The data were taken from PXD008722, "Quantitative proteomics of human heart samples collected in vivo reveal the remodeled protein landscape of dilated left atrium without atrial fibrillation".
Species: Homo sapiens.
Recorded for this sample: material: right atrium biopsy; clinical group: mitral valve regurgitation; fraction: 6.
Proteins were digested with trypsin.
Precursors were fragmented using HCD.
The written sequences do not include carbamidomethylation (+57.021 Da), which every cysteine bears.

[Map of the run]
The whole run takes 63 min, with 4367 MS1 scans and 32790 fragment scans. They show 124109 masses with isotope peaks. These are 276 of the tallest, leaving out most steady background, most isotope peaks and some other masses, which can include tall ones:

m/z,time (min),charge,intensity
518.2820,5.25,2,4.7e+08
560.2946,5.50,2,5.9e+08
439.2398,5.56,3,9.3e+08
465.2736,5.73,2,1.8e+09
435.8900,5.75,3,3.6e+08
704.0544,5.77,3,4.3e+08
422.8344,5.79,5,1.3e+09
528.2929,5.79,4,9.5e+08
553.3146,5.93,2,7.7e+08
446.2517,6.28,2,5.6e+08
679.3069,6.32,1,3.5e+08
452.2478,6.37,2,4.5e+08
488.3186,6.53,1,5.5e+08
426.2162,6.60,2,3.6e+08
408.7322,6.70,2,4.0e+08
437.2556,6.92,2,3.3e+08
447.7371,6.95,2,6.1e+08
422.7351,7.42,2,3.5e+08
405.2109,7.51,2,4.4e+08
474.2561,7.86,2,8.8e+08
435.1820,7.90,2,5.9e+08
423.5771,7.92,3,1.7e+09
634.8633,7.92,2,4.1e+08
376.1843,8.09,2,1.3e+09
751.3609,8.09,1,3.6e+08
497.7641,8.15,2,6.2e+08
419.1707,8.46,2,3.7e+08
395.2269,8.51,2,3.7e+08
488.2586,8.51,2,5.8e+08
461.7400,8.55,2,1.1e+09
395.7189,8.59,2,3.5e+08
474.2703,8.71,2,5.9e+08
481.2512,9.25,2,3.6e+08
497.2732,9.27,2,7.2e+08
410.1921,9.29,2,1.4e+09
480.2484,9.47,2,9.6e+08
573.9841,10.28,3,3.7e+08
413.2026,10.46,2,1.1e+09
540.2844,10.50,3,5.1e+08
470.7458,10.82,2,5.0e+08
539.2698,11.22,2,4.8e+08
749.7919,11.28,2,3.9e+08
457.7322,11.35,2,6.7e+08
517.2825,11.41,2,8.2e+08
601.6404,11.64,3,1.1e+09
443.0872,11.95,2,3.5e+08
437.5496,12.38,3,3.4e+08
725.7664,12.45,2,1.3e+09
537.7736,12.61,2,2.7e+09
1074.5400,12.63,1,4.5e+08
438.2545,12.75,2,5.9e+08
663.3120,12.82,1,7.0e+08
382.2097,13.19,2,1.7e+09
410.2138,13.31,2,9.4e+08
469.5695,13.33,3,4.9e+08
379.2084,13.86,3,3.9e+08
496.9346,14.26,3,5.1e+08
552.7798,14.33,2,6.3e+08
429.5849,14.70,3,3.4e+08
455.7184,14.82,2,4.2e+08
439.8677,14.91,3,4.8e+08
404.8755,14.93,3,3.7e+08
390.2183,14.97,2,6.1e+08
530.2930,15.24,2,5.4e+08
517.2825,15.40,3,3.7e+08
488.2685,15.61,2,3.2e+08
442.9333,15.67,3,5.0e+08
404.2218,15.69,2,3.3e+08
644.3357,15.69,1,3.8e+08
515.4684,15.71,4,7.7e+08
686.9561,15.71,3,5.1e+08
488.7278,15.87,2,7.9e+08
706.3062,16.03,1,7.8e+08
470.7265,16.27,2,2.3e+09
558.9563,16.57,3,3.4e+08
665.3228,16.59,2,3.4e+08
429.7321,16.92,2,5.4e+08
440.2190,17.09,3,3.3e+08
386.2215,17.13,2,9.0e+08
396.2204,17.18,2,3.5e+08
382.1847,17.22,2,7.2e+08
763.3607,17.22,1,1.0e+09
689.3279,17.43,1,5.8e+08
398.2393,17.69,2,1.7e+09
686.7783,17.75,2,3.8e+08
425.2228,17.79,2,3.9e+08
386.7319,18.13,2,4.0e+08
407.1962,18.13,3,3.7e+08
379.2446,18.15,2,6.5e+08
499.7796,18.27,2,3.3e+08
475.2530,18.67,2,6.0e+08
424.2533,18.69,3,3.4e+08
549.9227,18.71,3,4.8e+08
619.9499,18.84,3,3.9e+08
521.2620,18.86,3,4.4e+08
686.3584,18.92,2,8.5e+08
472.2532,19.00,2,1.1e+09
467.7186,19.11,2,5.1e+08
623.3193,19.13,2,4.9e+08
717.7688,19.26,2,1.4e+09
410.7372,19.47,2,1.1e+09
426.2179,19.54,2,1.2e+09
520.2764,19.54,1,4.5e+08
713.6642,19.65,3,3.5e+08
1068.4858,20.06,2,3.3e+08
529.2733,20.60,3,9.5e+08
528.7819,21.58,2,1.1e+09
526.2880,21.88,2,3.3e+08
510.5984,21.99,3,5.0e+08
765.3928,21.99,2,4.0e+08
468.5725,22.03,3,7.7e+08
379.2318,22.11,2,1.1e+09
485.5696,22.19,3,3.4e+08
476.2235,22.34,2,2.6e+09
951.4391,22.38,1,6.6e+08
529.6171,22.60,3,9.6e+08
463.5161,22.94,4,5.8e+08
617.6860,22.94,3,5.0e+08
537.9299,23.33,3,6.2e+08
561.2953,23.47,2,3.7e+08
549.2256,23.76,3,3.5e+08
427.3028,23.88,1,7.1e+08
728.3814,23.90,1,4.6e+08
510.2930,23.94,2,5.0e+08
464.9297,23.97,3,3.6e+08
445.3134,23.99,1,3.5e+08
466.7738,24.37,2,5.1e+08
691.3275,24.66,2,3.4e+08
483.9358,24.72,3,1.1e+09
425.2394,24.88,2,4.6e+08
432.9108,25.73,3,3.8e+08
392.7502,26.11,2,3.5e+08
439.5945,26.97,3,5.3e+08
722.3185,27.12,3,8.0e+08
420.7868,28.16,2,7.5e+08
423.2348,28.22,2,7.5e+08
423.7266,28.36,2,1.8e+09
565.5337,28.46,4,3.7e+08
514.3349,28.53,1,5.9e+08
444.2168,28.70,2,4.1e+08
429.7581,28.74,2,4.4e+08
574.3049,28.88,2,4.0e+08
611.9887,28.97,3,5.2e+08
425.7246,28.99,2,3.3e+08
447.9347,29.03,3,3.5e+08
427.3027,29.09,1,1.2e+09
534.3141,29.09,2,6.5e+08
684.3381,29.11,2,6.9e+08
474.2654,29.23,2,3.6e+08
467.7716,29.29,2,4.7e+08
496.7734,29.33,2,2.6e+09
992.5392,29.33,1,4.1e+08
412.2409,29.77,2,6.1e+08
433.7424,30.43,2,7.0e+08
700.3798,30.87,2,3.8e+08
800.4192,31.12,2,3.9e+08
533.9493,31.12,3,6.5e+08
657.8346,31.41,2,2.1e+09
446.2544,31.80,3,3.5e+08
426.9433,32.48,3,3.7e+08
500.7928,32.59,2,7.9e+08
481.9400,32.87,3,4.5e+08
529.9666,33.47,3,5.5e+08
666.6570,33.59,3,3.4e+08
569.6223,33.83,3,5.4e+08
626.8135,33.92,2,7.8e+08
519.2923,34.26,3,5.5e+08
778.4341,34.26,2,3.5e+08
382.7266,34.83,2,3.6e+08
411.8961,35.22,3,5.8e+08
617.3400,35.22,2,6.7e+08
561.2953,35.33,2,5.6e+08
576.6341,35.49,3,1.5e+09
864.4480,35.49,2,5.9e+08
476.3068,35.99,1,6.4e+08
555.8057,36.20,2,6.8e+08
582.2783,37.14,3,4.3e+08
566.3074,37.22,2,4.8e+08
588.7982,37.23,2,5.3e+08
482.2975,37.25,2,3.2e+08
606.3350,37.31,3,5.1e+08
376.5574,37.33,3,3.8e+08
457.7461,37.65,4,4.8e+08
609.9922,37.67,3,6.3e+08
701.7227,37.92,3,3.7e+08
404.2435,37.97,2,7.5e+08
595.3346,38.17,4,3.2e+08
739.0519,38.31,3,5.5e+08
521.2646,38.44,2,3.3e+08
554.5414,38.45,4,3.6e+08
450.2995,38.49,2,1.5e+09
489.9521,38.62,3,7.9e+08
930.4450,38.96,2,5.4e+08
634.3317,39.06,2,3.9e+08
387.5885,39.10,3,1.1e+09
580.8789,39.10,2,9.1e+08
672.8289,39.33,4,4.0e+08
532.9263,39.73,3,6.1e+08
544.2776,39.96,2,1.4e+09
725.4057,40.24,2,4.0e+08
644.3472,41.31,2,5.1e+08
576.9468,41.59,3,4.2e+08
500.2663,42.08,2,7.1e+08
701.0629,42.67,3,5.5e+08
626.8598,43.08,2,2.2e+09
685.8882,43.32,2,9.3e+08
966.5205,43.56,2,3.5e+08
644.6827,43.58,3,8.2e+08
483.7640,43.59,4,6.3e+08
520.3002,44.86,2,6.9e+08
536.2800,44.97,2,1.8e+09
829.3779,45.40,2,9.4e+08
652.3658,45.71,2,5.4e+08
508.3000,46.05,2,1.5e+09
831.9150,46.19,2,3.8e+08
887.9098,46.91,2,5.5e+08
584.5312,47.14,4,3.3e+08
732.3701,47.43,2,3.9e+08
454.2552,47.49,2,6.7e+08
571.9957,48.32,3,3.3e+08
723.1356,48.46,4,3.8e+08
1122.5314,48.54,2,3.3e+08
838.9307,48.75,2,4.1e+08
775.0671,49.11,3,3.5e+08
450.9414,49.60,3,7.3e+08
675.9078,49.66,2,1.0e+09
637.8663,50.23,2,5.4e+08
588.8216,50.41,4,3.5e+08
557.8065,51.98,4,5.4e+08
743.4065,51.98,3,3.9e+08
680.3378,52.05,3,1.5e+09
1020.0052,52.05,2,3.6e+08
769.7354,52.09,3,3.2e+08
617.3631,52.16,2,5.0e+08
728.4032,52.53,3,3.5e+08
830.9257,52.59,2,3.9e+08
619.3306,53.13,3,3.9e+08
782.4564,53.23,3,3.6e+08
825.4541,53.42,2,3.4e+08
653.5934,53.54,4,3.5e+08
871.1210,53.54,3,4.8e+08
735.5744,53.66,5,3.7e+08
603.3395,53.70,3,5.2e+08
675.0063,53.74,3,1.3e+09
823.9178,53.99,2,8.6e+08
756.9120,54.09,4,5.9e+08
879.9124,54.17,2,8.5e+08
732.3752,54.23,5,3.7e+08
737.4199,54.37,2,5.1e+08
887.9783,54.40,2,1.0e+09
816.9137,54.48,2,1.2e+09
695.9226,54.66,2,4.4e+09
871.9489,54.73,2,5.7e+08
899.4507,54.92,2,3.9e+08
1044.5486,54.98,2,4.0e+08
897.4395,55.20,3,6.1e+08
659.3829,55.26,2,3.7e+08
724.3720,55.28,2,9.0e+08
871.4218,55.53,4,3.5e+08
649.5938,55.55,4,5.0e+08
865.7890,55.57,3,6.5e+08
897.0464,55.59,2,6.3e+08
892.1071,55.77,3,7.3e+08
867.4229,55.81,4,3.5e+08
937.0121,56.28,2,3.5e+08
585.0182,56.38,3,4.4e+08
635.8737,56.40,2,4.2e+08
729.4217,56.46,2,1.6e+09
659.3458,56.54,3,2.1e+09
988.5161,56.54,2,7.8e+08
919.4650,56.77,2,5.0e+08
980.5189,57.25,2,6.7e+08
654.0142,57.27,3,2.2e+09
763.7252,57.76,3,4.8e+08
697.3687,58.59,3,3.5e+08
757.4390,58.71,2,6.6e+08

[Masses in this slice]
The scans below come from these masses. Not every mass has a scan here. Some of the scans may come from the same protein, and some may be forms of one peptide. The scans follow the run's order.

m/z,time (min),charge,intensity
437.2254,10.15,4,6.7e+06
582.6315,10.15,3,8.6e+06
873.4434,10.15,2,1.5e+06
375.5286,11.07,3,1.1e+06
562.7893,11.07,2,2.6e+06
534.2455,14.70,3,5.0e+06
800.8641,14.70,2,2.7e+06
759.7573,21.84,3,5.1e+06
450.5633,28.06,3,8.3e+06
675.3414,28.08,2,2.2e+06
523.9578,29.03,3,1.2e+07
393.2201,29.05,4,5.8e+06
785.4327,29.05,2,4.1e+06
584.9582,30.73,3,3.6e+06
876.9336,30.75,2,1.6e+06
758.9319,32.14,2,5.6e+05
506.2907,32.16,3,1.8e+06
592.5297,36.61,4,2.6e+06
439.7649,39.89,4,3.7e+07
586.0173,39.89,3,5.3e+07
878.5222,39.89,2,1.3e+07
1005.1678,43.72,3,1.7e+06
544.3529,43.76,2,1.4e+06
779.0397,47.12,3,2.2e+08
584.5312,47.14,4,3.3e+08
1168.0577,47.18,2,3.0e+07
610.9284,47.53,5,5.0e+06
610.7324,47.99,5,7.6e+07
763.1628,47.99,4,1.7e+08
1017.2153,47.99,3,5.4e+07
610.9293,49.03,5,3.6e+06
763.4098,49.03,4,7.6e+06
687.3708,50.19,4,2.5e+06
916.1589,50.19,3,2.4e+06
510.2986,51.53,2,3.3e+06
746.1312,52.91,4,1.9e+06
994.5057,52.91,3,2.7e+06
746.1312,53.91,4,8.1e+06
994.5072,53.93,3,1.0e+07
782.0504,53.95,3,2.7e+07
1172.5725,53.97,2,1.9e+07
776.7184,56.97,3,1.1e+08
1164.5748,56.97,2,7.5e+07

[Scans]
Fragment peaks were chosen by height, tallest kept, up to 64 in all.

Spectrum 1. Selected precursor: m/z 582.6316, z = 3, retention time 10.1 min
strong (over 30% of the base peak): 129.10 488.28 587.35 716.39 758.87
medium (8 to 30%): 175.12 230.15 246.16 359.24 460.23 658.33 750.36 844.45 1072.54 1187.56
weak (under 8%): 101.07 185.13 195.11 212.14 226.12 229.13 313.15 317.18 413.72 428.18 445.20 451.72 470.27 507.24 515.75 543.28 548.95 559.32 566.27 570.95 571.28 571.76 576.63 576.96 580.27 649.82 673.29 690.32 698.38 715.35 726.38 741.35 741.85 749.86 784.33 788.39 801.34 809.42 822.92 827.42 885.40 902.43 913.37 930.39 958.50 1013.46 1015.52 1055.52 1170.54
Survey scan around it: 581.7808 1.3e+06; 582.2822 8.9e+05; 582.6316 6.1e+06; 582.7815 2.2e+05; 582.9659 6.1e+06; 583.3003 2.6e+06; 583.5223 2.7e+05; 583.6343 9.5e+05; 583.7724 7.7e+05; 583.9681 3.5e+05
Sequence: TKSNKDGGNQEVEIAR (0.99)
Labelled peaks:
y5	587.35
y14 2+	758.87
y4	488.28
y6	716.39
y14-NH3 2+	750.36
b2	230.15
y3	359.24
y11	1187.56
y10	1072.54
y2	246.16
y12 2+	658.33
y1	175.12
y7	844.45
parent-NH3 3+	576.96
y7-NH3	827.42
b2-H2O	212.14
y13 2+	715.35
b9	902.43
internal SNKD	445.20
b9 2+	451.72
b11 2+	580.27
y7-H2O 2+	413.72
y14-H2O 2+	749.86
b10 2+	515.75
y6-H2O	698.38
b11-NH3 2+	571.76
y11-NH3	1170.54
b10-NH3 2+	507.24
imm(Q)	101.07
y15 3+	548.95
y12-NH3 2+	649.82
parent-H2O 3+	576.63
y4-H2O	470.27
b8	788.39
y10-NH3	1055.52
y8	958.50
internal IA	185.13
y9	1015.52
y2-NH3	229.13
b3	317.18
b9-NH3	885.40
y15 2+	822.92
b5	559.32
b10-NH3	1013.46

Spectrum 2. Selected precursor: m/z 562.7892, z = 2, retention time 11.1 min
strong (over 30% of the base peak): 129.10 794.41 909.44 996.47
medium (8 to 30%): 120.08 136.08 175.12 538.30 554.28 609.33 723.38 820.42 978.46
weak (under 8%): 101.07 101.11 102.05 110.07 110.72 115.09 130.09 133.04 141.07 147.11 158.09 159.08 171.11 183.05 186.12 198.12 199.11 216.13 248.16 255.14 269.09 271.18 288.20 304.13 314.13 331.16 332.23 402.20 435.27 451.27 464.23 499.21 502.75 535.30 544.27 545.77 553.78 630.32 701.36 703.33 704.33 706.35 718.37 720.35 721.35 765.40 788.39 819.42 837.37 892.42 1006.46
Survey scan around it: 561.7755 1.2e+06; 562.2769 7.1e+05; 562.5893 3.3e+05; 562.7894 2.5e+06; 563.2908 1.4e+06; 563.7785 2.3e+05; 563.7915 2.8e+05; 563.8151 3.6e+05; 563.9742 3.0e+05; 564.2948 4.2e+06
Sequence: KSDANASYLR (0.99)
Labelled peaks:
y9	996.47
y8	909.44
y7	794.41
y6	723.38
y1	175.12
y5	609.33
parent-NH3 2+	554.28
y4	538.30
imm(Y)	136.08
y9-H2O	978.46
parent-H2O 2+	553.78
b3	331.16
b2	216.13
a1	101.11
b2-H2O	198.12
internal AS	159.08
y3	451.27
b8	837.37
b5-NH3	499.21
b2-NH3	199.11
y2	288.20
y2-NH3	271.18
y1-NH3	158.09
b3-NH3	314.13
b4	402.20
internal AS-H2O	141.07
y8-NH3	892.42
y6-NH3	706.35

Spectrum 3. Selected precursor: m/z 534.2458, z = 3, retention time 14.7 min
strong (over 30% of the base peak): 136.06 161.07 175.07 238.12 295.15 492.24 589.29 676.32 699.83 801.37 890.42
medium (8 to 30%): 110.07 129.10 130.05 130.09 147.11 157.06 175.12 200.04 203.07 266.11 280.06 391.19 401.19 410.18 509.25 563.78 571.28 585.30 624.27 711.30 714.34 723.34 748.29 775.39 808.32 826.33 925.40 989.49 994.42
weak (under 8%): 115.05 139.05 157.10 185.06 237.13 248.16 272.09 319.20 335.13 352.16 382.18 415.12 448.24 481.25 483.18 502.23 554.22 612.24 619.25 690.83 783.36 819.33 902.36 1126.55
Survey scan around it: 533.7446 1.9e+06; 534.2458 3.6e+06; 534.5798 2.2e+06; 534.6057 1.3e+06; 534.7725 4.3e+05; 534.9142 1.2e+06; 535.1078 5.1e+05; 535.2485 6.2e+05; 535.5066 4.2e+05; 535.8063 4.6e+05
Sequence: DSSGQHVDVSPTSQ[+0.9840]R (0.98)
Labelled peaks:
y5	589.29
a2	175.07
y5 2+	295.15
y8	890.42
y4	492.24
y6	676.32
y13 2+	699.83
imm(H)	110.07
b8	826.33
y9	989.49
b2	203.07
y10 2+	563.78
y7	775.39
y1	175.12
b9	925.40
y3	391.19
internal SGQH	410.18
b7	711.30
y5-H2O	571.28
b10-H2O	994.42
b8-H2O	808.32
y10	1126.55
b2-H2O	185.06
b3-H2O	272.09
b6	612.24
internal HVD	352.16
internal HV	237.13
y13-H2O 2+	690.83

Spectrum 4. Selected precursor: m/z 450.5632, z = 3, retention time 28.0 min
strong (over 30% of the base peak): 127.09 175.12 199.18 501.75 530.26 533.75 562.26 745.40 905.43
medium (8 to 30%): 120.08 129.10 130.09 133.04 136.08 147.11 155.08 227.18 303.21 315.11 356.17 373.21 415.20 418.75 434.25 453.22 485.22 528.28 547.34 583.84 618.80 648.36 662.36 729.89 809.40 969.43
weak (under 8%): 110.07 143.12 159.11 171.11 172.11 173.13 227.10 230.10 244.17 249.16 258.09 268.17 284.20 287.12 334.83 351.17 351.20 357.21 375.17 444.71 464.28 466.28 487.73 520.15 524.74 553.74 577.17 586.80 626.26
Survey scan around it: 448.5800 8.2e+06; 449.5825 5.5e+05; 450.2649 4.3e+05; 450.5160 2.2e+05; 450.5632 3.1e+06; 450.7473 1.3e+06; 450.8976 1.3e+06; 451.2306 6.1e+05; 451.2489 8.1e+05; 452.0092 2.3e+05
Sequence: LLGPCM[+15.9949]DIMKR (0.99)
Labelled peaks:
a2	199.18
y9 2+	562.26
y9-CH4SO 2+	530.26
y8 2+	533.75
internal GP-CO	127.09
y1	175.12
y7-CH4SO	905.43
y6-CH4SO	745.40
y8-CH4SO 2+	501.75
y7	969.43
y5	662.36
internal GP	155.08
y3	434.25
y4	547.34
y6	809.40
y7 2+	485.22
internal GPC	315.11
b2	227.18
y8 3+	356.17
y7-CH4SO 2+	453.22
imm(C(cam))	133.04
y2	303.21
y10 2+	618.80
internal LGP	268.17
internal PC	258.09
y10-CH4SO 2+	586.80
internal PCM[+15.9949]D	520.15
internal PC-CO	230.10
internal LG-CO	143.12
y9 3+	375.17
y9-NH3 2+	553.74
b3	284.20
y8-H2O 2+	524.74
internal LG	171.11

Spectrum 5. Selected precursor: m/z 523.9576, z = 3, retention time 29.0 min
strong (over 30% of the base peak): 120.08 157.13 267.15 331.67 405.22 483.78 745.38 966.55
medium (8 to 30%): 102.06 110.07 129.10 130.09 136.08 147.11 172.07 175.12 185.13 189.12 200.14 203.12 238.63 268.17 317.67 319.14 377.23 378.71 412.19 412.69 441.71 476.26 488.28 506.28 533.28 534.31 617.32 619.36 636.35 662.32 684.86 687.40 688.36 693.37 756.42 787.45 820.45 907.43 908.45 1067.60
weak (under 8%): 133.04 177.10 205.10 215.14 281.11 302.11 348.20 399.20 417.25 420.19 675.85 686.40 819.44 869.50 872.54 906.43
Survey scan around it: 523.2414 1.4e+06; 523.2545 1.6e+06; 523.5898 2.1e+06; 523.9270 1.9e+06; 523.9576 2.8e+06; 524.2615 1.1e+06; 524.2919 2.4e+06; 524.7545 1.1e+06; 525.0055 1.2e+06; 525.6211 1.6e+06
Sequence: ALNGFTPLHIACKK (0.99)
Labelled peaks:
a2	157.13
y8	966.55
imm(F)	120.08
y8 2+	483.78
y1-H2O	129.10
b2	185.13
imm(H)	110.07
y6	756.42
y12 2+	693.37
y1	147.11
internal NGF	319.14
y9 2+	534.31
y4	506.28
y12-NH3 2+	684.86
y11 2+	636.35
y9	1067.60
y5	619.36
internal NG	172.07
b9 2+	476.26
y1-NH3	130.09
y6 2+	378.71
internal NGFT	420.19
y7	869.50
internal GF	205.10
internal PLH	348.20
imm(C(cam))	133.04
internal GF-CO	177.10

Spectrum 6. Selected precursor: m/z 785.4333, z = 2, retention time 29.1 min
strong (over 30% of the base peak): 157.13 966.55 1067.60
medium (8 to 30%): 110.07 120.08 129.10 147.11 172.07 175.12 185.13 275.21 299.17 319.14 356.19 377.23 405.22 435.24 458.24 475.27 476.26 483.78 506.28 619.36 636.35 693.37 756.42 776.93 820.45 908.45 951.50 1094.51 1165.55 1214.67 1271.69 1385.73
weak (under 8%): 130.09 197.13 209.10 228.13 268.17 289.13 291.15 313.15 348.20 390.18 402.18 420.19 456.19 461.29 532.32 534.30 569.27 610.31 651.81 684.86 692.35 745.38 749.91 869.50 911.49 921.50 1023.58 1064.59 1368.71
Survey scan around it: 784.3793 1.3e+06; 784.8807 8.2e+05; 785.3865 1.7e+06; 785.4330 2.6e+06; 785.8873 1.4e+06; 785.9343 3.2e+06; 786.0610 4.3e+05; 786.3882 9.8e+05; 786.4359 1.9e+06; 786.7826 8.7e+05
The same neutral mass as scan 5, in a different charge state and at about the same time. Recurring here: that scan's y6, y7, y8, y8 2+, y9, y9 2+, y11 2+ and y12 2+.
Sequence: ALNGFTPLHIACKK (0.99)
Labelled peaks:
y8	966.55
y9	1067.60
a2	157.13
y4	506.28
y6	756.42
y1-H2O	129.10
b2	185.13
imm(H)	110.07
y11	1271.69
y12 2+	693.37
y5	619.36
imm(F)	120.08
internal NGF	319.14
y12	1385.73
y1	147.11
b4	356.19
y3	435.24
internal NG	172.07
y10	1214.67
y8-NH3 2+	475.27
y8 2+	483.78
y2	275.21
b9	951.50
y11 2+	636.35
parent-NH3 2+	776.93
b3	299.17
y12-NH3 2+	684.86
y9 2+	534.30
internal PLHIAC	692.35
internal PLHIA	532.32
internal NGFT	420.19
internal PLH	348.20
internal CK	289.13
b10	1064.59
y1-NH3	130.09
y7	869.50
internal PLHI	461.29
internal LN	228.13
y13 2+	749.91
y12-NH3	1368.71

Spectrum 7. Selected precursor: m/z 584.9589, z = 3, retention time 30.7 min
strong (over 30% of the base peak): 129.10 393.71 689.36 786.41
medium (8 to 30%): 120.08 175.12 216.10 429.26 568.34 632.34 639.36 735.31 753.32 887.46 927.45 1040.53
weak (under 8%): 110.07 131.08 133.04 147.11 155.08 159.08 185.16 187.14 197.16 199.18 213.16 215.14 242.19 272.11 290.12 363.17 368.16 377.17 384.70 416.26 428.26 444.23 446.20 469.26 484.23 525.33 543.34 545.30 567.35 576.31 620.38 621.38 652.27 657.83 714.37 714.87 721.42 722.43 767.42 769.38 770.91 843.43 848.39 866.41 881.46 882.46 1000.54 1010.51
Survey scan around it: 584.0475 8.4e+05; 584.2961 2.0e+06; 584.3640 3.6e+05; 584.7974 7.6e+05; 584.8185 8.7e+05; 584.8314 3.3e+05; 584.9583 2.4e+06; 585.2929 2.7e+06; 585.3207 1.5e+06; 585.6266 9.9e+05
Sequence: CKSQ[+0.9840]FTITPGSEQIR (0.95)
Labelled peaks:
y7	786.41
y7 2+	393.71
y6	689.36
imm(F)	120.08
y8	887.46
y5	632.34
b6-H2O	735.31
b6	753.32
y1	175.12
b6-H2O 2+	368.16
b7	866.41
y8 2+	444.23
y7-H2O 2+	384.70
internal PG	155.08
internal TI	215.14
y3	416.26
y7-NH3	769.38
y4	545.30
b7-H2O	848.39
b8 2+	484.23
internal TI-CO	187.14
b5	652.27
b2-NH3	272.11
y9	1000.54
b6 2+	377.17
a1	133.04

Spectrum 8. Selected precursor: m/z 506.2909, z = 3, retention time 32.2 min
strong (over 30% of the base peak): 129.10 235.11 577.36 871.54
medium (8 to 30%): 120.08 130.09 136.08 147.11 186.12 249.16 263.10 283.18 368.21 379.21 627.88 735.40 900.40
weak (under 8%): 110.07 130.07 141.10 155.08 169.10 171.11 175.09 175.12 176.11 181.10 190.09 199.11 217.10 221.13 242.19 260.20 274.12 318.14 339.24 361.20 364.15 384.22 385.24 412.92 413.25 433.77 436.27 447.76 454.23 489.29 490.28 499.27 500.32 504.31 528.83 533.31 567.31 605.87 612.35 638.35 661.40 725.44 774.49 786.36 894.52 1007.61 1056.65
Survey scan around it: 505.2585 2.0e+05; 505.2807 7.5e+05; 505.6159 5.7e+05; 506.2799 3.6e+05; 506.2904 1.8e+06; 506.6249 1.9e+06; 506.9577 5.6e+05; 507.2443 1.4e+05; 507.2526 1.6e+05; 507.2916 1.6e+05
Sequence: DFTPGKPLKCIIK (0.99)
Labelled peaks:
a2	235.11
y1-H2O	129.10
y7	871.54
y10 2+	577.36
b2	263.10
imm(F)	120.08
internal GK	186.12
y1	147.11
internal PGK	283.18
y11 2+	627.88
y1-NH3	130.09
internal PLKCII	725.44
y4	533.31
y7 2+	436.27
y2	260.20
y9 2+	528.83
y9	1056.65
internal PLKCI	612.35
b3	364.15
internal PG	155.08
internal TP-CO	171.11
y10 3+	385.24
y5	661.40
internal TP	199.11
internal TPGK	384.22
internal KPL	339.24
internal TP-H2O	181.10
internal PLKC	499.27
y6	774.49
internal CI	274.12
y8 2+	500.32
y2-H2O	242.19

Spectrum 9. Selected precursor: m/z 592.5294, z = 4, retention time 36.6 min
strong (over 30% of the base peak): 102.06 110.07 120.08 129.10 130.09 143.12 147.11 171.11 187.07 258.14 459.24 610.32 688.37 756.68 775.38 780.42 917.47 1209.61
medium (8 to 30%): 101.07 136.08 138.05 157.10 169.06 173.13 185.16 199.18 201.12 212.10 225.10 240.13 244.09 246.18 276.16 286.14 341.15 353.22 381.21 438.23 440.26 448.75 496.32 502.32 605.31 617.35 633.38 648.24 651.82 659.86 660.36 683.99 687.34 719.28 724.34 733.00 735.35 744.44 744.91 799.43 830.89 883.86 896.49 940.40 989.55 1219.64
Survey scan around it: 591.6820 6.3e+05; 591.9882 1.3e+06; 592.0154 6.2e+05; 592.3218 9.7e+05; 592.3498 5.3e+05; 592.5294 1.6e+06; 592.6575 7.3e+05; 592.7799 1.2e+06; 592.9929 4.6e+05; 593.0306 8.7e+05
Sequence: not identified

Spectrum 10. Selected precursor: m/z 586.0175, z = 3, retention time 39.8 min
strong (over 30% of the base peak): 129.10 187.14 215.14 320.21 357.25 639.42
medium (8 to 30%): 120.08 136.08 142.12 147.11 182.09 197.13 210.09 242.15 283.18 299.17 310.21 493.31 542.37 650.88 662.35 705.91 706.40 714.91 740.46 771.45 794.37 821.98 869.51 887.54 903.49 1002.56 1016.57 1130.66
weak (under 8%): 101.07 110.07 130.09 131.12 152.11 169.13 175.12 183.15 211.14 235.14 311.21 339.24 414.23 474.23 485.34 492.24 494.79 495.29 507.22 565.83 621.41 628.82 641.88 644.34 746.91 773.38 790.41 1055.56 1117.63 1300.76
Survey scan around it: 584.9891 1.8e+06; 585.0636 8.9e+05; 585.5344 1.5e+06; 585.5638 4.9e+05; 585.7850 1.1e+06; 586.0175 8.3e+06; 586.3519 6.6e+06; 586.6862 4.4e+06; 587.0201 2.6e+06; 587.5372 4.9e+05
Sequence: LTIQGLKDFTPGKPLK (0.99)
Labelled peaks:
y6	639.42
y3	357.25
y1-H2O	129.10
a2	187.14
b2	215.14
y6 2+	320.21
y14 2+	771.45
y13-NH3 2+	706.40
y15 2+	821.98
internal PGK	283.18
y9	1002.56
imm(F)	120.08
y12 2+	650.88
y13-H2O 2+	705.91
y1	147.11
y13 2+	714.91
internal IQ	242.15
b2-H2O	197.13
internal PGKPL	493.31
b3-H2O	310.21
y5	542.37
b8	869.51
y7	740.46
internal IQG	299.17
y8	887.54
y10	1130.66
b9	1016.57
internal PL	211.14
imm(Q)	101.07
y1-NH3	130.09
internal PL-CO	183.15
internal KDFT	492.24
y12	1300.76
y3-H2O	339.24
b5-H2O	495.29
y10 2+	565.83
internal GLKD	414.23
y12-H2O 2+	641.88
y4	485.34
b10	1117.63

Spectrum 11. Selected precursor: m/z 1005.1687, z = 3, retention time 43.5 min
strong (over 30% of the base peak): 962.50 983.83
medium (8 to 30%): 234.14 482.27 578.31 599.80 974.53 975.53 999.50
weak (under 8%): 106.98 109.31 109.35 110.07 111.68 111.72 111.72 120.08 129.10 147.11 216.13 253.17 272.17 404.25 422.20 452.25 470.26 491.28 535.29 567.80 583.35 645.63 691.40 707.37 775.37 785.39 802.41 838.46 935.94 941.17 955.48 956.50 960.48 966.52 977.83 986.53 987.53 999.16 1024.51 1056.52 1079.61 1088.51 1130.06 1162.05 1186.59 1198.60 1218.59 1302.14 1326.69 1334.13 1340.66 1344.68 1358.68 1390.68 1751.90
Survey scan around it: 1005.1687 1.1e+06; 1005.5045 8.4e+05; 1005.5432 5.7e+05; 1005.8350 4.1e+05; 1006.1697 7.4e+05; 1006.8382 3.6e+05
Sequence: LRPDRVAM[+15.9949]QDATAQMAM[+31.9898]LQFISSGLSK (0.45); else LRPDRVAM[+15.9949]QDATAQM[+31.9898]AMLQFISSGLSK (0.40)
Localization is not certain.
Labelled peaks (top candidate):
parent-CH4SO 3+	983.83
b10 2+	599.80
y2	234.14
parent-NH3 3+	999.50
y6	578.31
b4	482.27
y1-H2O	129.10
y9	966.52
y4	404.25
parent-H2O 3+	999.16
b14 2+	785.39
y1	147.11
y8	838.46
b24 2+	1334.13
y5	491.28
b19 2+	1088.51
b20 2+	1162.05
b10	1198.60
y7	691.40
b25 2+	1390.68
b21 2+	1218.59
y2-H2O	216.13
imm(F)	120.08
b2-NH3	253.17
y10	1079.61

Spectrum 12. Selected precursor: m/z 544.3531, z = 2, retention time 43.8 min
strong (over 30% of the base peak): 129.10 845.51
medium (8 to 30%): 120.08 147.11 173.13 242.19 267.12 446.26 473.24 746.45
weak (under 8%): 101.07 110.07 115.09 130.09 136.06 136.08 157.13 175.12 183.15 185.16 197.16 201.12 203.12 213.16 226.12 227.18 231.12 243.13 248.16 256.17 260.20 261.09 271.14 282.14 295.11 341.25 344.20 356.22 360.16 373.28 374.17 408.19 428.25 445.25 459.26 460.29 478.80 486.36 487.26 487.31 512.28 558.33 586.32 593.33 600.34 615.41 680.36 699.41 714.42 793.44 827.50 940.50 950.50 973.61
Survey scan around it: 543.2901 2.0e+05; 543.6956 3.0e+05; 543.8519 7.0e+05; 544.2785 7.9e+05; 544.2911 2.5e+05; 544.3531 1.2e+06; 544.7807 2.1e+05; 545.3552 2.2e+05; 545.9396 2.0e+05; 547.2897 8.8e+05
Sequence: IKVMELLLK via the M+1 peak (0.99)
Labelled peaks:
y1-H2O	129.10
y7	845.51
y6	746.45
y1	147.11
b2	242.19
internal VMEL	473.24
y8 2+	487.31
internal MEL	374.17
y1-NH3	130.09
internal VME	360.16
y2	260.20
internal MELL	487.26
b3	341.25
y8	973.61
y4	486.36
b6	714.42
b7	827.50
y5	615.41
y8-NH3 2+	478.80
y3	373.28
internal ELL	356.22

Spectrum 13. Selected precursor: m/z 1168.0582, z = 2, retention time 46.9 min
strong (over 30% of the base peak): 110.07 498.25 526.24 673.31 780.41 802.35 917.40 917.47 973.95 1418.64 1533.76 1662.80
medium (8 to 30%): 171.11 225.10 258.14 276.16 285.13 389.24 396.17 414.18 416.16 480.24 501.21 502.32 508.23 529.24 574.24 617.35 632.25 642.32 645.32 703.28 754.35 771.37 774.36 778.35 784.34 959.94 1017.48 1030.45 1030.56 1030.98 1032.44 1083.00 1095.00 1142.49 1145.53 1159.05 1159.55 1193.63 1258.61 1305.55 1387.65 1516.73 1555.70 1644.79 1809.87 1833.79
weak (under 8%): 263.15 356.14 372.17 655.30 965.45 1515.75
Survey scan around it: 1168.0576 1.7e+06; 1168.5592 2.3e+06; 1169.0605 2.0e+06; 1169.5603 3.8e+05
Sequence: VAMSHFEPNEYIHYDLLEK (0.99)
Labelled peaks:
y12	1533.76
b7	802.35
b6	673.31
b15 2+	917.40
y7	917.47
a5	498.25
b5	526.24
imm(H)	110.07
b12	1418.64
y13	1662.80
y6	780.41
y4	502.32
y14	1809.87
a6	645.32
y5	617.35
parent-NH3 2+	1159.55
b5-H2O	508.23
b11	1305.55
b13 2+	778.35
y3	389.24
a7	774.36
b18 2+	1095.00
b13	1555.70
internal SHFE	501.21
internal SH	225.10
y13-H2O	1644.79
parent-H2O 2+	1159.05
y2	276.16
internal HF	285.13
b10	1142.49
y16 2+	1017.48
internal IHYD	529.24
y12-NH3	1516.73
b7-H2O	784.34
b15	1833.79
y2-H2O	258.14
internal PNEYIH	754.35
b2	171.11
internal HFE	414.18
internal HYD	416.16
y17 2+	1083.00
y8	1030.56
internal HFE-H2O	396.17
y12-H2O	1515.75
internal SHF	372.17
b6-H2O	655.30
y15-NH3 2+	965.45
internal MSH	356.14

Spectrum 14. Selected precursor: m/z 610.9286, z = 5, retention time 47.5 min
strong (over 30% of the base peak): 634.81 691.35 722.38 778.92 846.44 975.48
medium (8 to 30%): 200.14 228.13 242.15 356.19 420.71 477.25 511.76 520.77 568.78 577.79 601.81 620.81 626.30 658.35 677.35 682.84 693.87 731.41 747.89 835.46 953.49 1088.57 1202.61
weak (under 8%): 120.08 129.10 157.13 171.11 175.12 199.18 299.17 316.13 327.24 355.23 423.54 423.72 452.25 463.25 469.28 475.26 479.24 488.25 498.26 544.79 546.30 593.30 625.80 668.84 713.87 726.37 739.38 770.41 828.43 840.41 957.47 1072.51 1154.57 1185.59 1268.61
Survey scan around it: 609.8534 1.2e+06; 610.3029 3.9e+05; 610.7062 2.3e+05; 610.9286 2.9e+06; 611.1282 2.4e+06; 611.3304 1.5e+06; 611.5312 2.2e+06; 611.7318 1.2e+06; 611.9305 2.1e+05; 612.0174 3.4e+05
Sequence: FRGHLDNISNNLLIGAINIEN[+0.9840]GKANSVR (0.99)
Labelled peaks:
b11 2+	634.81
b12 2+	691.35
y14 2+	722.38
y9	975.48
y8	846.44
y15 2+	778.92
y7	731.41
b10 2+	577.79
y11	1202.61
y11 2+	601.81
b11-NH3 2+	626.30
internal NI	228.13
b13 2+	747.89
internal IGA	242.15
b8 2+	477.25
b10-H2O 2+	568.78
internal KA	200.14
b7 2+	420.71
y10	1088.57
y12 2+	658.35
b8	953.49
b12-NH3 2+	682.84
internal GAIN	356.19
b9 2+	520.77
y13 2+	693.87
y16 2+	835.46
b9-H2O 2+	511.76
y5	546.30
b11 3+	423.54
y10 2+	544.79
b7	840.41
b6	726.37
y9 2+	488.25
internal IG	171.11
internal LIGA	355.23
y9-H2O	957.47
y1	175.12
y8 2+	423.72
internal AIN	299.17
y9-H2O 2+	479.24
imm(F)	120.08
b4	498.26
y4	475.26
b11-H2O 2+	625.80
y11-NH3	1185.59
internal SNN	316.13
b13-NH3 2+	739.38
b11	1268.61
y14-NH3 2+	713.87
y15-NH3 2+	770.41
y11-NH3 2+	593.30
b10	1154.57
y8-H2O	828.43

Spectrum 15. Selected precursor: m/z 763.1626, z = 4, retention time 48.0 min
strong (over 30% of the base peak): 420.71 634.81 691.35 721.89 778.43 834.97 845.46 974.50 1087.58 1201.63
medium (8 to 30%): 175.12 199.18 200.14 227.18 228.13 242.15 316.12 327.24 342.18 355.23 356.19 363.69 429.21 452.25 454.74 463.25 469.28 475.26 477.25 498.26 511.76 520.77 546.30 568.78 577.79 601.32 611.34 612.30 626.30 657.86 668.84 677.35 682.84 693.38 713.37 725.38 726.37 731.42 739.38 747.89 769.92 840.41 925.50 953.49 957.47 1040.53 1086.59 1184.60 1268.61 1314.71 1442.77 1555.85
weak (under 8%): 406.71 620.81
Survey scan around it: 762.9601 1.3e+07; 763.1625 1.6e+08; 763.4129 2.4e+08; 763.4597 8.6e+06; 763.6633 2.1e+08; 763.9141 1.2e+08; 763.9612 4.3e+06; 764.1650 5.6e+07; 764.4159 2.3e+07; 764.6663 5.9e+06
Compared with scan 14, this peptide measures about 0.99 Da lighter. Recurring here: that scan's b11, b11 2+, b12 2+, b13 2+, y1, y4, y5 and y7. Shifted by that mass, divided by the ion's charge: scan 14's y8 to 845.46, y9 to 974.50, y10 to 1087.58, y11 to 1201.63, y11 2+ to 601.32.
Sequence: FRGHLDNISNNLLIGAINIENGKANSVR (0.99)
Labelled peaks:
b11 2+	634.81
y14 2+	721.89
y15 2+	778.43
b12 2+	691.35
y9	974.50
y16 2+	834.97
y11	1201.63
b7 2+	420.71
y8	845.46
y10	1087.58
b11-NH3 2+	626.30
b12-NH3 2+	682.84
y11 2+	601.32
y14	1442.77
b7	840.41
b8 2+	477.25
y12 2+	657.86
y5	546.30
b10 2+	577.79
b8	953.49
b13 2+	747.89
internal IGA	242.15
b6	726.37
internal LL	227.18
y13 2+	693.38
internal NI	228.13
b13-NH3 2+	739.38
internal LL-CO	199.18
b9-H2O 2+	511.76
b6 2+	363.69
y7	731.42
b10-H2O 2+	568.78
internal LIGA	355.23
internal KA	200.14
b4	498.26
y12	1314.71
b11	1268.61
y11-NH3	1184.60
y9-NH3	957.47
a8	925.50
internal GAIN	356.19
b5	611.34
b9	1040.53
b9 2+	520.77
y1	175.12
y15-NH3 2+	769.92
y4	475.26
internal SNN	316.12
internal NISN	429.21
y14-NH3 2+	713.37
internal NNL	342.18
y15	1555.85

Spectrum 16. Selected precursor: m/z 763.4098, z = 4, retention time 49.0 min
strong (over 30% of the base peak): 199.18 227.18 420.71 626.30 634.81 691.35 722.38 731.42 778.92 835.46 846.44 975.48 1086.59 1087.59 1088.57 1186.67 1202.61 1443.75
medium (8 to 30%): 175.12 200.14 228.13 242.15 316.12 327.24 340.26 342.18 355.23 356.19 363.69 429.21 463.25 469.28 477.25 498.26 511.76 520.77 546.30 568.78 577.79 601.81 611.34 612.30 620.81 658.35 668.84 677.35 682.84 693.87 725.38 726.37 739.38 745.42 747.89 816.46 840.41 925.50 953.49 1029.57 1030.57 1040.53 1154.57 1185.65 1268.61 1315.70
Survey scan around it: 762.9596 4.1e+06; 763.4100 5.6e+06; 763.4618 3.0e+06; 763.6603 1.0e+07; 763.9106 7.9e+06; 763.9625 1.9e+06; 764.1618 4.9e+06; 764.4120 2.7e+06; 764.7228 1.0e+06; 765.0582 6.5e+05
Same neutral mass as scan 14, at another charge, but 2 min later. Recurring here: that scan's y10, y11, y11 2+, y12 2+, y13 2+, y14 2+, y15 2+ and y16 2+.
Sequence: FRGHLDNISNNLLIGAINIEN[+0.9840]GKANSVR (0.99)
Labelled peaks:
b11 2+	634.81
y14 2+	722.38
y15 2+	778.92
y9	975.48
b12 2+	691.35
internal LL	227.18
y11	1202.61
b7 2+	420.71
y16 2+	835.46
y7	731.42
y10	1088.57
internal LL-CO	199.18
b11-NH3 2+	626.30
y8	846.44
y14	1443.75
b7	840.41
internal LLI	340.26
b8	953.49
y5	546.30
y11 2+	601.81
b12-NH3 2+	682.84
b8 2+	477.25
b13 2+	747.89
y12 2+	658.35
b10 2+	577.79
internal IGA	242.15
b6	726.37
b6 2+	363.69
internal NI	228.13
b4	498.26
y13 2+	693.87
y12	1315.70
b10-H2O 2+	568.78
b9-H2O 2+	511.76
b9 2+	520.77
internal LIGA	355.23
internal KA	200.14
a8	925.50
internal GAIN	356.19
b11	1268.61
b13-NH3 2+	739.38
b5	611.34
y1	175.12
internal NISN	429.21
internal SNN	316.12
b19-H2O 2+	1029.57
b9	1040.53
b10	1154.57
internal NNL	342.18

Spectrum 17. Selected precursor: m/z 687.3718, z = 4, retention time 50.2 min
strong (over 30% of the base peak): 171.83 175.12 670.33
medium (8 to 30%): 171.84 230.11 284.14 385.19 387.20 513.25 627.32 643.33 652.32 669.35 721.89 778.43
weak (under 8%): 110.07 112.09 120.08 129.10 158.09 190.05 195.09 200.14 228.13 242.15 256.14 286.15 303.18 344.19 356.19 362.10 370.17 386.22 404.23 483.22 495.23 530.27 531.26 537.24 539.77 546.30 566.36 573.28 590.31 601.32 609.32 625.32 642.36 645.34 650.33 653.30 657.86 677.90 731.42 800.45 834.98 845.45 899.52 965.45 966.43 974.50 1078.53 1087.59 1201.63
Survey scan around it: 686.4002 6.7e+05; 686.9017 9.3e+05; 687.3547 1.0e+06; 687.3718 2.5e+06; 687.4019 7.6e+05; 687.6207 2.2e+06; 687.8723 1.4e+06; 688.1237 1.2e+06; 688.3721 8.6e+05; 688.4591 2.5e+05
Compared with scan 15, the neutral mass is about 303.16 Da lighter. Shared peaks include scan 15's y9, y10, y11, y11 2+, y12 2+, y14 2+, y15 2+ and y16 2+. Moved by the same mass, divided by the ion's charge: scan 15's b4 to 195.09 (b2 here), b7 to 537.24 (b5 here), b8 to 650.33 (b6 here), b11 to 965.45 (b9 here), b11 2+ to 483.22 (b9 2+ here).
Sequence: GHLDNISNNLLIGAINIENGKANSVR (0.99)
Labelled peaks:
y1	175.12
y14 2+	721.89
y15 2+	778.43
y9	974.50
b9	965.45
b10-NH3 2+	531.26
b9 2+	483.22
imm(H)	110.07
b2	195.09
y16 2+	834.98
y11 2+	601.32
y11	1201.63
b6	650.33
b10	1078.53
internal IGA	242.15
y8	845.45
y12 2+	657.86
b10 2+	539.77
y7	731.42
y3-NH3	344.19
y5	546.30
y10	1087.59
y1-NH3	158.09
imm(R-NH3)	112.09
internal GAIN	356.19
b5	537.24

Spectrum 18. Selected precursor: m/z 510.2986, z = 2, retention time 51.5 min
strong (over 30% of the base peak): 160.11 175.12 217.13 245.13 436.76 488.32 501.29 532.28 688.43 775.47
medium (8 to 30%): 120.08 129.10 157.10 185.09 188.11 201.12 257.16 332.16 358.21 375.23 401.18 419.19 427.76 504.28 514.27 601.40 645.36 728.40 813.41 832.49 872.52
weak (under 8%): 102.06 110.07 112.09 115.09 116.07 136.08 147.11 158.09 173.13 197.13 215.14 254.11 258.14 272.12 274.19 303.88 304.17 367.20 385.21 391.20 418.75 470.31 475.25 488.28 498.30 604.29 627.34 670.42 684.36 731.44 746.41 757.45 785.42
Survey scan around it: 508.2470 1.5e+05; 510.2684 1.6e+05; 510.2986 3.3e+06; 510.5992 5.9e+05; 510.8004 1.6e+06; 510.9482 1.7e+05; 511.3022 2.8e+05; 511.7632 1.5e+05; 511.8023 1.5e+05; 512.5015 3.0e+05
Sequence: APYSLLVTR (0.75); else APYSLLTVR (0.20)
The order of two neighbouring residues is in doubt.
Labelled peaks (top candidate):
y6	688.43
y1	175.12
b5	532.28
y4	488.32
parent-H2O 2+	501.29
b4	419.19
y5	601.40
b5-H2O	514.27
y3	375.23
b3	332.16
b6	645.36
b4-H2O	401.18
a5	504.28
y3-NH3	358.21
y1-NH3	158.09
a3	304.17
b6-H2O	627.34
a4	391.20
y4-H2O	470.31
imm(Y)	136.08
imm(R-NH3)	112.09
y6-H2O	670.42

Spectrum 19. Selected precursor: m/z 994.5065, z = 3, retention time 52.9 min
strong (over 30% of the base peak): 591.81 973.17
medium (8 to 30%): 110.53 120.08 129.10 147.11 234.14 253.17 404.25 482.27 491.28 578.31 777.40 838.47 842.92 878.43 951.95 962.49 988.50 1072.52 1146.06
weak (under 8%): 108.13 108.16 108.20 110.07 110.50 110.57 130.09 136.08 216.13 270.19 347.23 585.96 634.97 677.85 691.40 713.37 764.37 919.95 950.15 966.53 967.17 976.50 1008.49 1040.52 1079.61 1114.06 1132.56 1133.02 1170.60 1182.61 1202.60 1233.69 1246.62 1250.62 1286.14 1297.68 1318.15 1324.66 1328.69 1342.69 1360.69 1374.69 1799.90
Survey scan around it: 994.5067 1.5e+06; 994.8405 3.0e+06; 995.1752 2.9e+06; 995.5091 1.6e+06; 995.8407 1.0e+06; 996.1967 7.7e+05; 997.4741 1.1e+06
Sequence: LRPDRVAMQDATAQMAM[+15.9949]LQFISSGLSK (0.99)
Labelled peaks:
parent-CH4SO 3+	973.17
b10 2+	591.81
y2	234.14
y6	578.31
b14 2+	777.40
b4	482.27
b16 2+	878.43
y1-H2O	129.10
b15 2+	842.92
y1	147.11
b19 2+	1072.52
b2-NH3	253.17
y5	491.28
y4	404.25
y8	838.47
parent-H2O 3+	988.50
b17 2+	951.95
b20 2+	1146.06
imm(F)	120.08
b21 2+	1202.60
b13 2+	713.37
b24 2+	1318.15
b25 2+	1374.69
y7	691.40
y1-NH3	130.09
b2	270.19
b18 2+	1008.49
y2-H2O	216.13
b12 2+	677.85
y10	1079.61
y9	966.53
y3	347.23
y12	1297.68
y23 2+	1250.62
b10	1182.61
y17	1799.90
y12-CH4SO	1233.69

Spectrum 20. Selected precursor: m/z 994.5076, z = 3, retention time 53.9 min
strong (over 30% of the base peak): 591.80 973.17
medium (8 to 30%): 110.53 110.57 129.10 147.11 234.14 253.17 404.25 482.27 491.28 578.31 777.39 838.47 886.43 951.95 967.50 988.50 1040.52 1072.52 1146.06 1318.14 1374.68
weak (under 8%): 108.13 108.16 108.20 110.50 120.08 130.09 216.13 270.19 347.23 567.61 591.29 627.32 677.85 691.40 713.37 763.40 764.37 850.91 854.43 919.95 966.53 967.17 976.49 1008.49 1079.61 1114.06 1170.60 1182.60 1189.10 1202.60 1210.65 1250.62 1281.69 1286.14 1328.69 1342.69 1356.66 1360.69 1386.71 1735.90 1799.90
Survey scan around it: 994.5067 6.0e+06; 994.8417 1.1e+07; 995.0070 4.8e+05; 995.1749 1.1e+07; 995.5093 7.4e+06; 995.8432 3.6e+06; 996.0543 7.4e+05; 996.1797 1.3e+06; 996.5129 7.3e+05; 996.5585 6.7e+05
Same precursor as scan 19. A modification may sit on another residue here, which would move the fragments between the two sites. Shared peaks include scan 19's y5, y6, y7, y8, y9, y10, y17 and y23 2+.
Sequence: LRPDRVAMQDATAQM[+15.9949]AMLQFISSGLSK (0.99)
Labelled peaks:
parent-CH4SO 3+	973.17
b10 2+	591.80
y2	234.14
y6	578.31
b4	482.27
b19 2+	1072.52
y1-H2O	129.10
y5	491.28
b14 2+	777.39
y1	147.11
b2-NH3	253.17
b20 2+	1146.06
b24 2+	1318.14
parent-H2O 3+	988.50
b17 2+	951.95
y4	404.25
y8	838.47
b16 2+	886.43
b25 2+	1374.68
b21 2+	1202.60
y7	691.40
b18 2+	1008.49
y10	1079.61
y9	966.53
b2	270.19
b13 2+	713.37
imm(F)	120.08
y2-H2O	216.13
y1-NH3	130.09
b15 2+	850.91
y3	347.23
y11	1210.65
y17	1799.90
y12	1281.69
b10	1182.60
b12 2+	677.85
y17-CH4SO	1735.90
b11 2+	627.32
y23 2+	1250.62
y25 2+	1356.66

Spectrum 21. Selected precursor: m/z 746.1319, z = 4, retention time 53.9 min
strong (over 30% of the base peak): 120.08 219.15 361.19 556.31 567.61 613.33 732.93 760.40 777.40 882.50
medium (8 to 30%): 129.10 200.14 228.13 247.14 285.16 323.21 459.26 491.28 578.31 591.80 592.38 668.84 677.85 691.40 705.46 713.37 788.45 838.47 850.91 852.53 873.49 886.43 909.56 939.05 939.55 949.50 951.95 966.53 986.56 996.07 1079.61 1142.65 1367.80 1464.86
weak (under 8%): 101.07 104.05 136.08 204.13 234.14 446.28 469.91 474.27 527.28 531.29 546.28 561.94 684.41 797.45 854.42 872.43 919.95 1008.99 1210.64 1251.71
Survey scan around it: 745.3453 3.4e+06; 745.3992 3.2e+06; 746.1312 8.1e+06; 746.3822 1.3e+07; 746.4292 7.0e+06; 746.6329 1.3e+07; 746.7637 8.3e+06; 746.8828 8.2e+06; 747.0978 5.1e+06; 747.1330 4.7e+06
Same neutral mass as scan 19, at another charge. A modification may sit on another residue here, which would move the fragments between the two sites. The peaks in common include scan 19's b17 2+, y2, y5, y6, y7, y8, y9 and y10.
Sequence: LRPDRVAMQDATAQM[+15.9949]AMLQFISSGLSK (0.99)
Labelled peaks:
imm(F)	120.08
b14 2+	777.40
b15 3+	567.61
y8	838.47
y6	578.31
b16 2+	886.43
b13 2+	713.37
y10	1079.61
b12 2+	677.85
y9	966.53
y7	691.40
b17 2+	951.95
b15 2+	850.91
y1-H2O	129.10
b12-H2O 2+	668.84
y9-NH3	949.50
b10 2+	591.80
y5	491.28
y2	234.14
y24 3+	872.43
imm(Q)	101.07
imm(M)	104.05
y11	1210.64

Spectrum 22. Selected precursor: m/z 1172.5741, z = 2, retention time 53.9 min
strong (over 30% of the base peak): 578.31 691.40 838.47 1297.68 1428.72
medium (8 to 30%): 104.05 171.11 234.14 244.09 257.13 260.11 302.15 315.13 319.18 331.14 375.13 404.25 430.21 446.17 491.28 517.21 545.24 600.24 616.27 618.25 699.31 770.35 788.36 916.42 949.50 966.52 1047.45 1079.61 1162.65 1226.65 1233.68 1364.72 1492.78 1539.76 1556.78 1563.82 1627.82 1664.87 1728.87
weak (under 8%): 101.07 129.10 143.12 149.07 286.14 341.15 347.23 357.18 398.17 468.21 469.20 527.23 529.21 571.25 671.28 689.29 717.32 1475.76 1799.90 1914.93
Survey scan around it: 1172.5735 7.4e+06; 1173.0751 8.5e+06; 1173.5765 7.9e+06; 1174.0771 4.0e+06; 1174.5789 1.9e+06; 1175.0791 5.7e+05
Relative to scan 19, this peptide measures about 637.36 Da lighter. Recurring here: scan 19's y5, y6, y7, y8, y9, y10, y12 and y17. Shifted by that mass: that scan's b10 to 545.24 (b5 here).
Sequence: VAMQDATAQMAM[+15.9949]LQFISSGLSK (0.99)
Labelled peaks:
y6	578.31
y8	838.47
y12	1297.68
y7	691.40
y13	1428.72
y9	966.52
y5	491.28
y12-CH4SO	1233.68
y10	1079.61
internal MQD	375.13
y2	234.14
internal MQ	260.11
y4	404.25
y15	1627.82
y14	1556.78
y13-CH4SO	1364.72
y11	1226.65
internal AMQD	446.17
imm(M)	104.05
y15-CH4SO	1563.82
y11-CH4SO	1162.65
b5	545.24
y16	1728.87
b2	171.11
b7-H2O	699.31
y14-CH4SO	1492.78
internal QD	244.09
b9	916.42
internal AMQ	331.14
y16-CH4SO	1664.87
b8-H2O	770.35
b8	788.36
y14-NH3	1539.76
b6	616.27
y9-NH3	949.50
b3	302.15
internal QDA	315.13
b10	1047.45
b4	430.21
imm(Q)	101.07
b5-H2O	527.23
y17	1799.90
b7	717.32
y3	347.23
y1-H2O	129.10
y18	1914.93
a2	143.12

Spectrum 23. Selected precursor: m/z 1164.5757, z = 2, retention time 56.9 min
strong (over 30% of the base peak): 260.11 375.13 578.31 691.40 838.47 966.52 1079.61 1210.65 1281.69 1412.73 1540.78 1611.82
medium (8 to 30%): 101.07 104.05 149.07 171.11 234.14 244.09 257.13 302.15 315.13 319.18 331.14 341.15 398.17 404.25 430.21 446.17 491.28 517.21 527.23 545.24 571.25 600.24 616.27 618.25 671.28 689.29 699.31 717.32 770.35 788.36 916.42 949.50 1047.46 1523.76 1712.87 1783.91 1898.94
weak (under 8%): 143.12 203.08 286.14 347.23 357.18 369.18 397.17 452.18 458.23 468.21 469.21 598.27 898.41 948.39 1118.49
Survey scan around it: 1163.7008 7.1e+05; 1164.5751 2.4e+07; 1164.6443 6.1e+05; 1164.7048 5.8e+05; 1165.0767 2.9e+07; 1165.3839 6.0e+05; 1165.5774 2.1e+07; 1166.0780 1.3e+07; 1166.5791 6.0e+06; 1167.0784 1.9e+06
Compared with scan 22, this peptide measures about 16.00 Da lighter. Shared peaks include that scan's y3, y4, y5, y6, y7, y8, y9 and y10. Moved by the same mass: scan 22's y11 to 1210.65, y12 to 1281.69, y13 to 1412.73, y14 to 1540.78, y15 to 1611.82.
Sequence: VAMQDATAQMAMLQFISSGLSK (0.99)
Labelled peaks:
y6	578.31
y12	1281.69
y8	838.47
y13	1412.73
y10	1079.61
y11	1210.65
y7	691.40
y9	966.52
internal MQD	375.13
y15	1611.82
y14	1540.78
internal MQ	260.11
y5	491.28
y16	1712.87
internal AMQD	446.17
y2	234.14
y4	404.25
imm(M)	104.05
b2	171.11
internal QD	244.09
b5	545.24
internal AMQ	331.14
b7-H2O	699.31
y14-NH3	1523.76
y9-NH3	949.50
b9	916.42
b8-H2O	770.35
internal QDA	315.13
b3	302.15
b8	788.36
b6	616.27
b4	430.21
y18	1898.94
y17	1783.91
b10	1047.46
imm(Q)	101.07
b5-H2O	527.23
b7	717.32
b11	1118.49
internal AM	203.08
a2	143.12
y3	347.23
b6-H2O	598.27
b9-H2O	898.41

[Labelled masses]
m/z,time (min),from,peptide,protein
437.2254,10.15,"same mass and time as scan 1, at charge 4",TKSNKDGGNQEVEIAR,PRKAR2A
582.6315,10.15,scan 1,TKSNKDGGNQEVEIAR,PRKAR2A
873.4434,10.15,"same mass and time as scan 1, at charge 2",TKSNKDGGNQEVEIAR,PRKAR2A
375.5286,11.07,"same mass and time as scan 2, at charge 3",KSDANASYLR,ANK3
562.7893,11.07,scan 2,KSDANASYLR,ANK3
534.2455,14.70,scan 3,DSSGQHVDVSPTSQ[+0.9840]R,ACO2
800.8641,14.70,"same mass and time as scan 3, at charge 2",DSSGQHVDVSPTSQ[+0.9840]R,ACO2
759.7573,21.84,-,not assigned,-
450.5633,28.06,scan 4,LLGPCM[+15.9949]DIMKR,PRKAR2A
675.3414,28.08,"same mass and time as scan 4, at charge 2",LLGPCM[+15.9949]DIMKR,PRKAR2A
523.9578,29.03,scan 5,ALNGFTPLHIACKK,ANK3 (or a close relative)
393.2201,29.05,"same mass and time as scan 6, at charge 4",ALNGFTPLHIACKK,ANK3 (or a close relative)
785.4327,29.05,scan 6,ALNGFTPLHIACKK,ANK3 (or a close relative)
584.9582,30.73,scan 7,CKSQ[+0.9840]FTITPGSEQIR,ACO2
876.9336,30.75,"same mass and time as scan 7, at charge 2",CKSQ[+0.9840]FTITPGSEQIR,ACO2
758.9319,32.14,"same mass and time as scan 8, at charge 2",DFTPGKPLKCIIK,ACO2
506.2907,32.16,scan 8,DFTPGKPLKCIIK,ACO2
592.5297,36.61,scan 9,not assigned,-
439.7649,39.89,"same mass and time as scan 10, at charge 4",LTIQGLKDFTPGKPLK,ACO2
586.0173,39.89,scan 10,LTIQGLKDFTPGKPLK,ACO2
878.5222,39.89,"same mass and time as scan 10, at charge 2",LTIQGLKDFTPGKPLK,ACO2
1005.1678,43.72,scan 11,LRPDRVAM[+15.9949]QDATAQMAM[+31.9898]LQFISSGLSK (site uncertain),ACO2
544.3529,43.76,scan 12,IKVMELLLK via the M+1 peak,ANK3
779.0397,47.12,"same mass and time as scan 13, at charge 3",VAMSHFEPNEYIHYDLLEK,ACO2
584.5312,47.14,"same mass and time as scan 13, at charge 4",VAMSHFEPNEYIHYDLLEK,ACO2
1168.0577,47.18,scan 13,VAMSHFEPNEYIHYDLLEK,ACO2
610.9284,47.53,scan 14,FRGHLDNISNNLLIGAINIEN[+0.9840]GKANSVR,ACO2
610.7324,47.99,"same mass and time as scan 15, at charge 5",FRGHLDNISNNLLIGAINIENGKANSVR,ACO2
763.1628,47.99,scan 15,FRGHLDNISNNLLIGAINIENGKANSVR,ACO2
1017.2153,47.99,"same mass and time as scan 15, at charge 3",FRGHLDNISNNLLIGAINIENGKANSVR,ACO2
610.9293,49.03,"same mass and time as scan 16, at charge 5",FRGHLDNISNNLLIGAINIEN[+0.9840]GKANSVR,ACO2
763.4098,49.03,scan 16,FRGHLDNISNNLLIGAINIEN[+0.9840]GKANSVR,ACO2
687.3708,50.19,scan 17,GHLDNISNNLLIGAINIENGKANSVR,ACO2
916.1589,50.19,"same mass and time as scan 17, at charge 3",GHLDNISNNLLIGAINIENGKANSVR,ACO2
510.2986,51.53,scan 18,APYSLLVTR (uncertain),"ACO2, if the peptide is right"
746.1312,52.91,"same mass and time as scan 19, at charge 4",LRPDRVAMQDATAQMAM[+15.9949]LQFISSGLSK,ACO2
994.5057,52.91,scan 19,LRPDRVAMQDATAQMAM[+15.9949]LQFISSGLSK,ACO2
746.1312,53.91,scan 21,LRPDRVAMQDATAQM[+15.9949]AMLQFISSGLSK,ACO2
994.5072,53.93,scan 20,LRPDRVAMQDATAQM[+15.9949]AMLQFISSGLSK,ACO2
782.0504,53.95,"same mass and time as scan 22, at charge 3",VAMQDATAQMAM[+15.9949]LQFISSGLSK,ACO2
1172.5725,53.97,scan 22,VAMQDATAQMAM[+15.9949]LQFISSGLSK,ACO2
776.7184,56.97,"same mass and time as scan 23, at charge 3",VAMQDATAQMAMLQFISSGLSK,ACO2
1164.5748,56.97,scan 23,VAMQDATAQMAMLQFISSGLSK,ACO2

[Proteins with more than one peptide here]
- Scans 1 and 4: 2 peptides of cAMP-dependent protein kinase type II-alpha regulatory subunit (PRKAR2A, P13861). These scans cover residues 314-329 and 370-380 of its 404 residues.
- Scans 2, 5, 6 and 12: 3 peptides of Ankyrin-3 (ANK3, Q12955). These scans cover residues 38-47, 397-410 and 413-421 of its 4377 residues. 1 of the peptides could also come from a close relative.
- Scans 3, 7, 8, 10, 11, 13, 14, 15, 16, 17, 19, 20, 21, 22 and 23: 9 peptides of Aconitate hydratase, mitochondrial (ACO2, Q99798). These scans cover residues 32-50, 91-117, 410-424, 550-564, 606-633 and 724-743 of its 780 residues. Scan 18 may belong here too.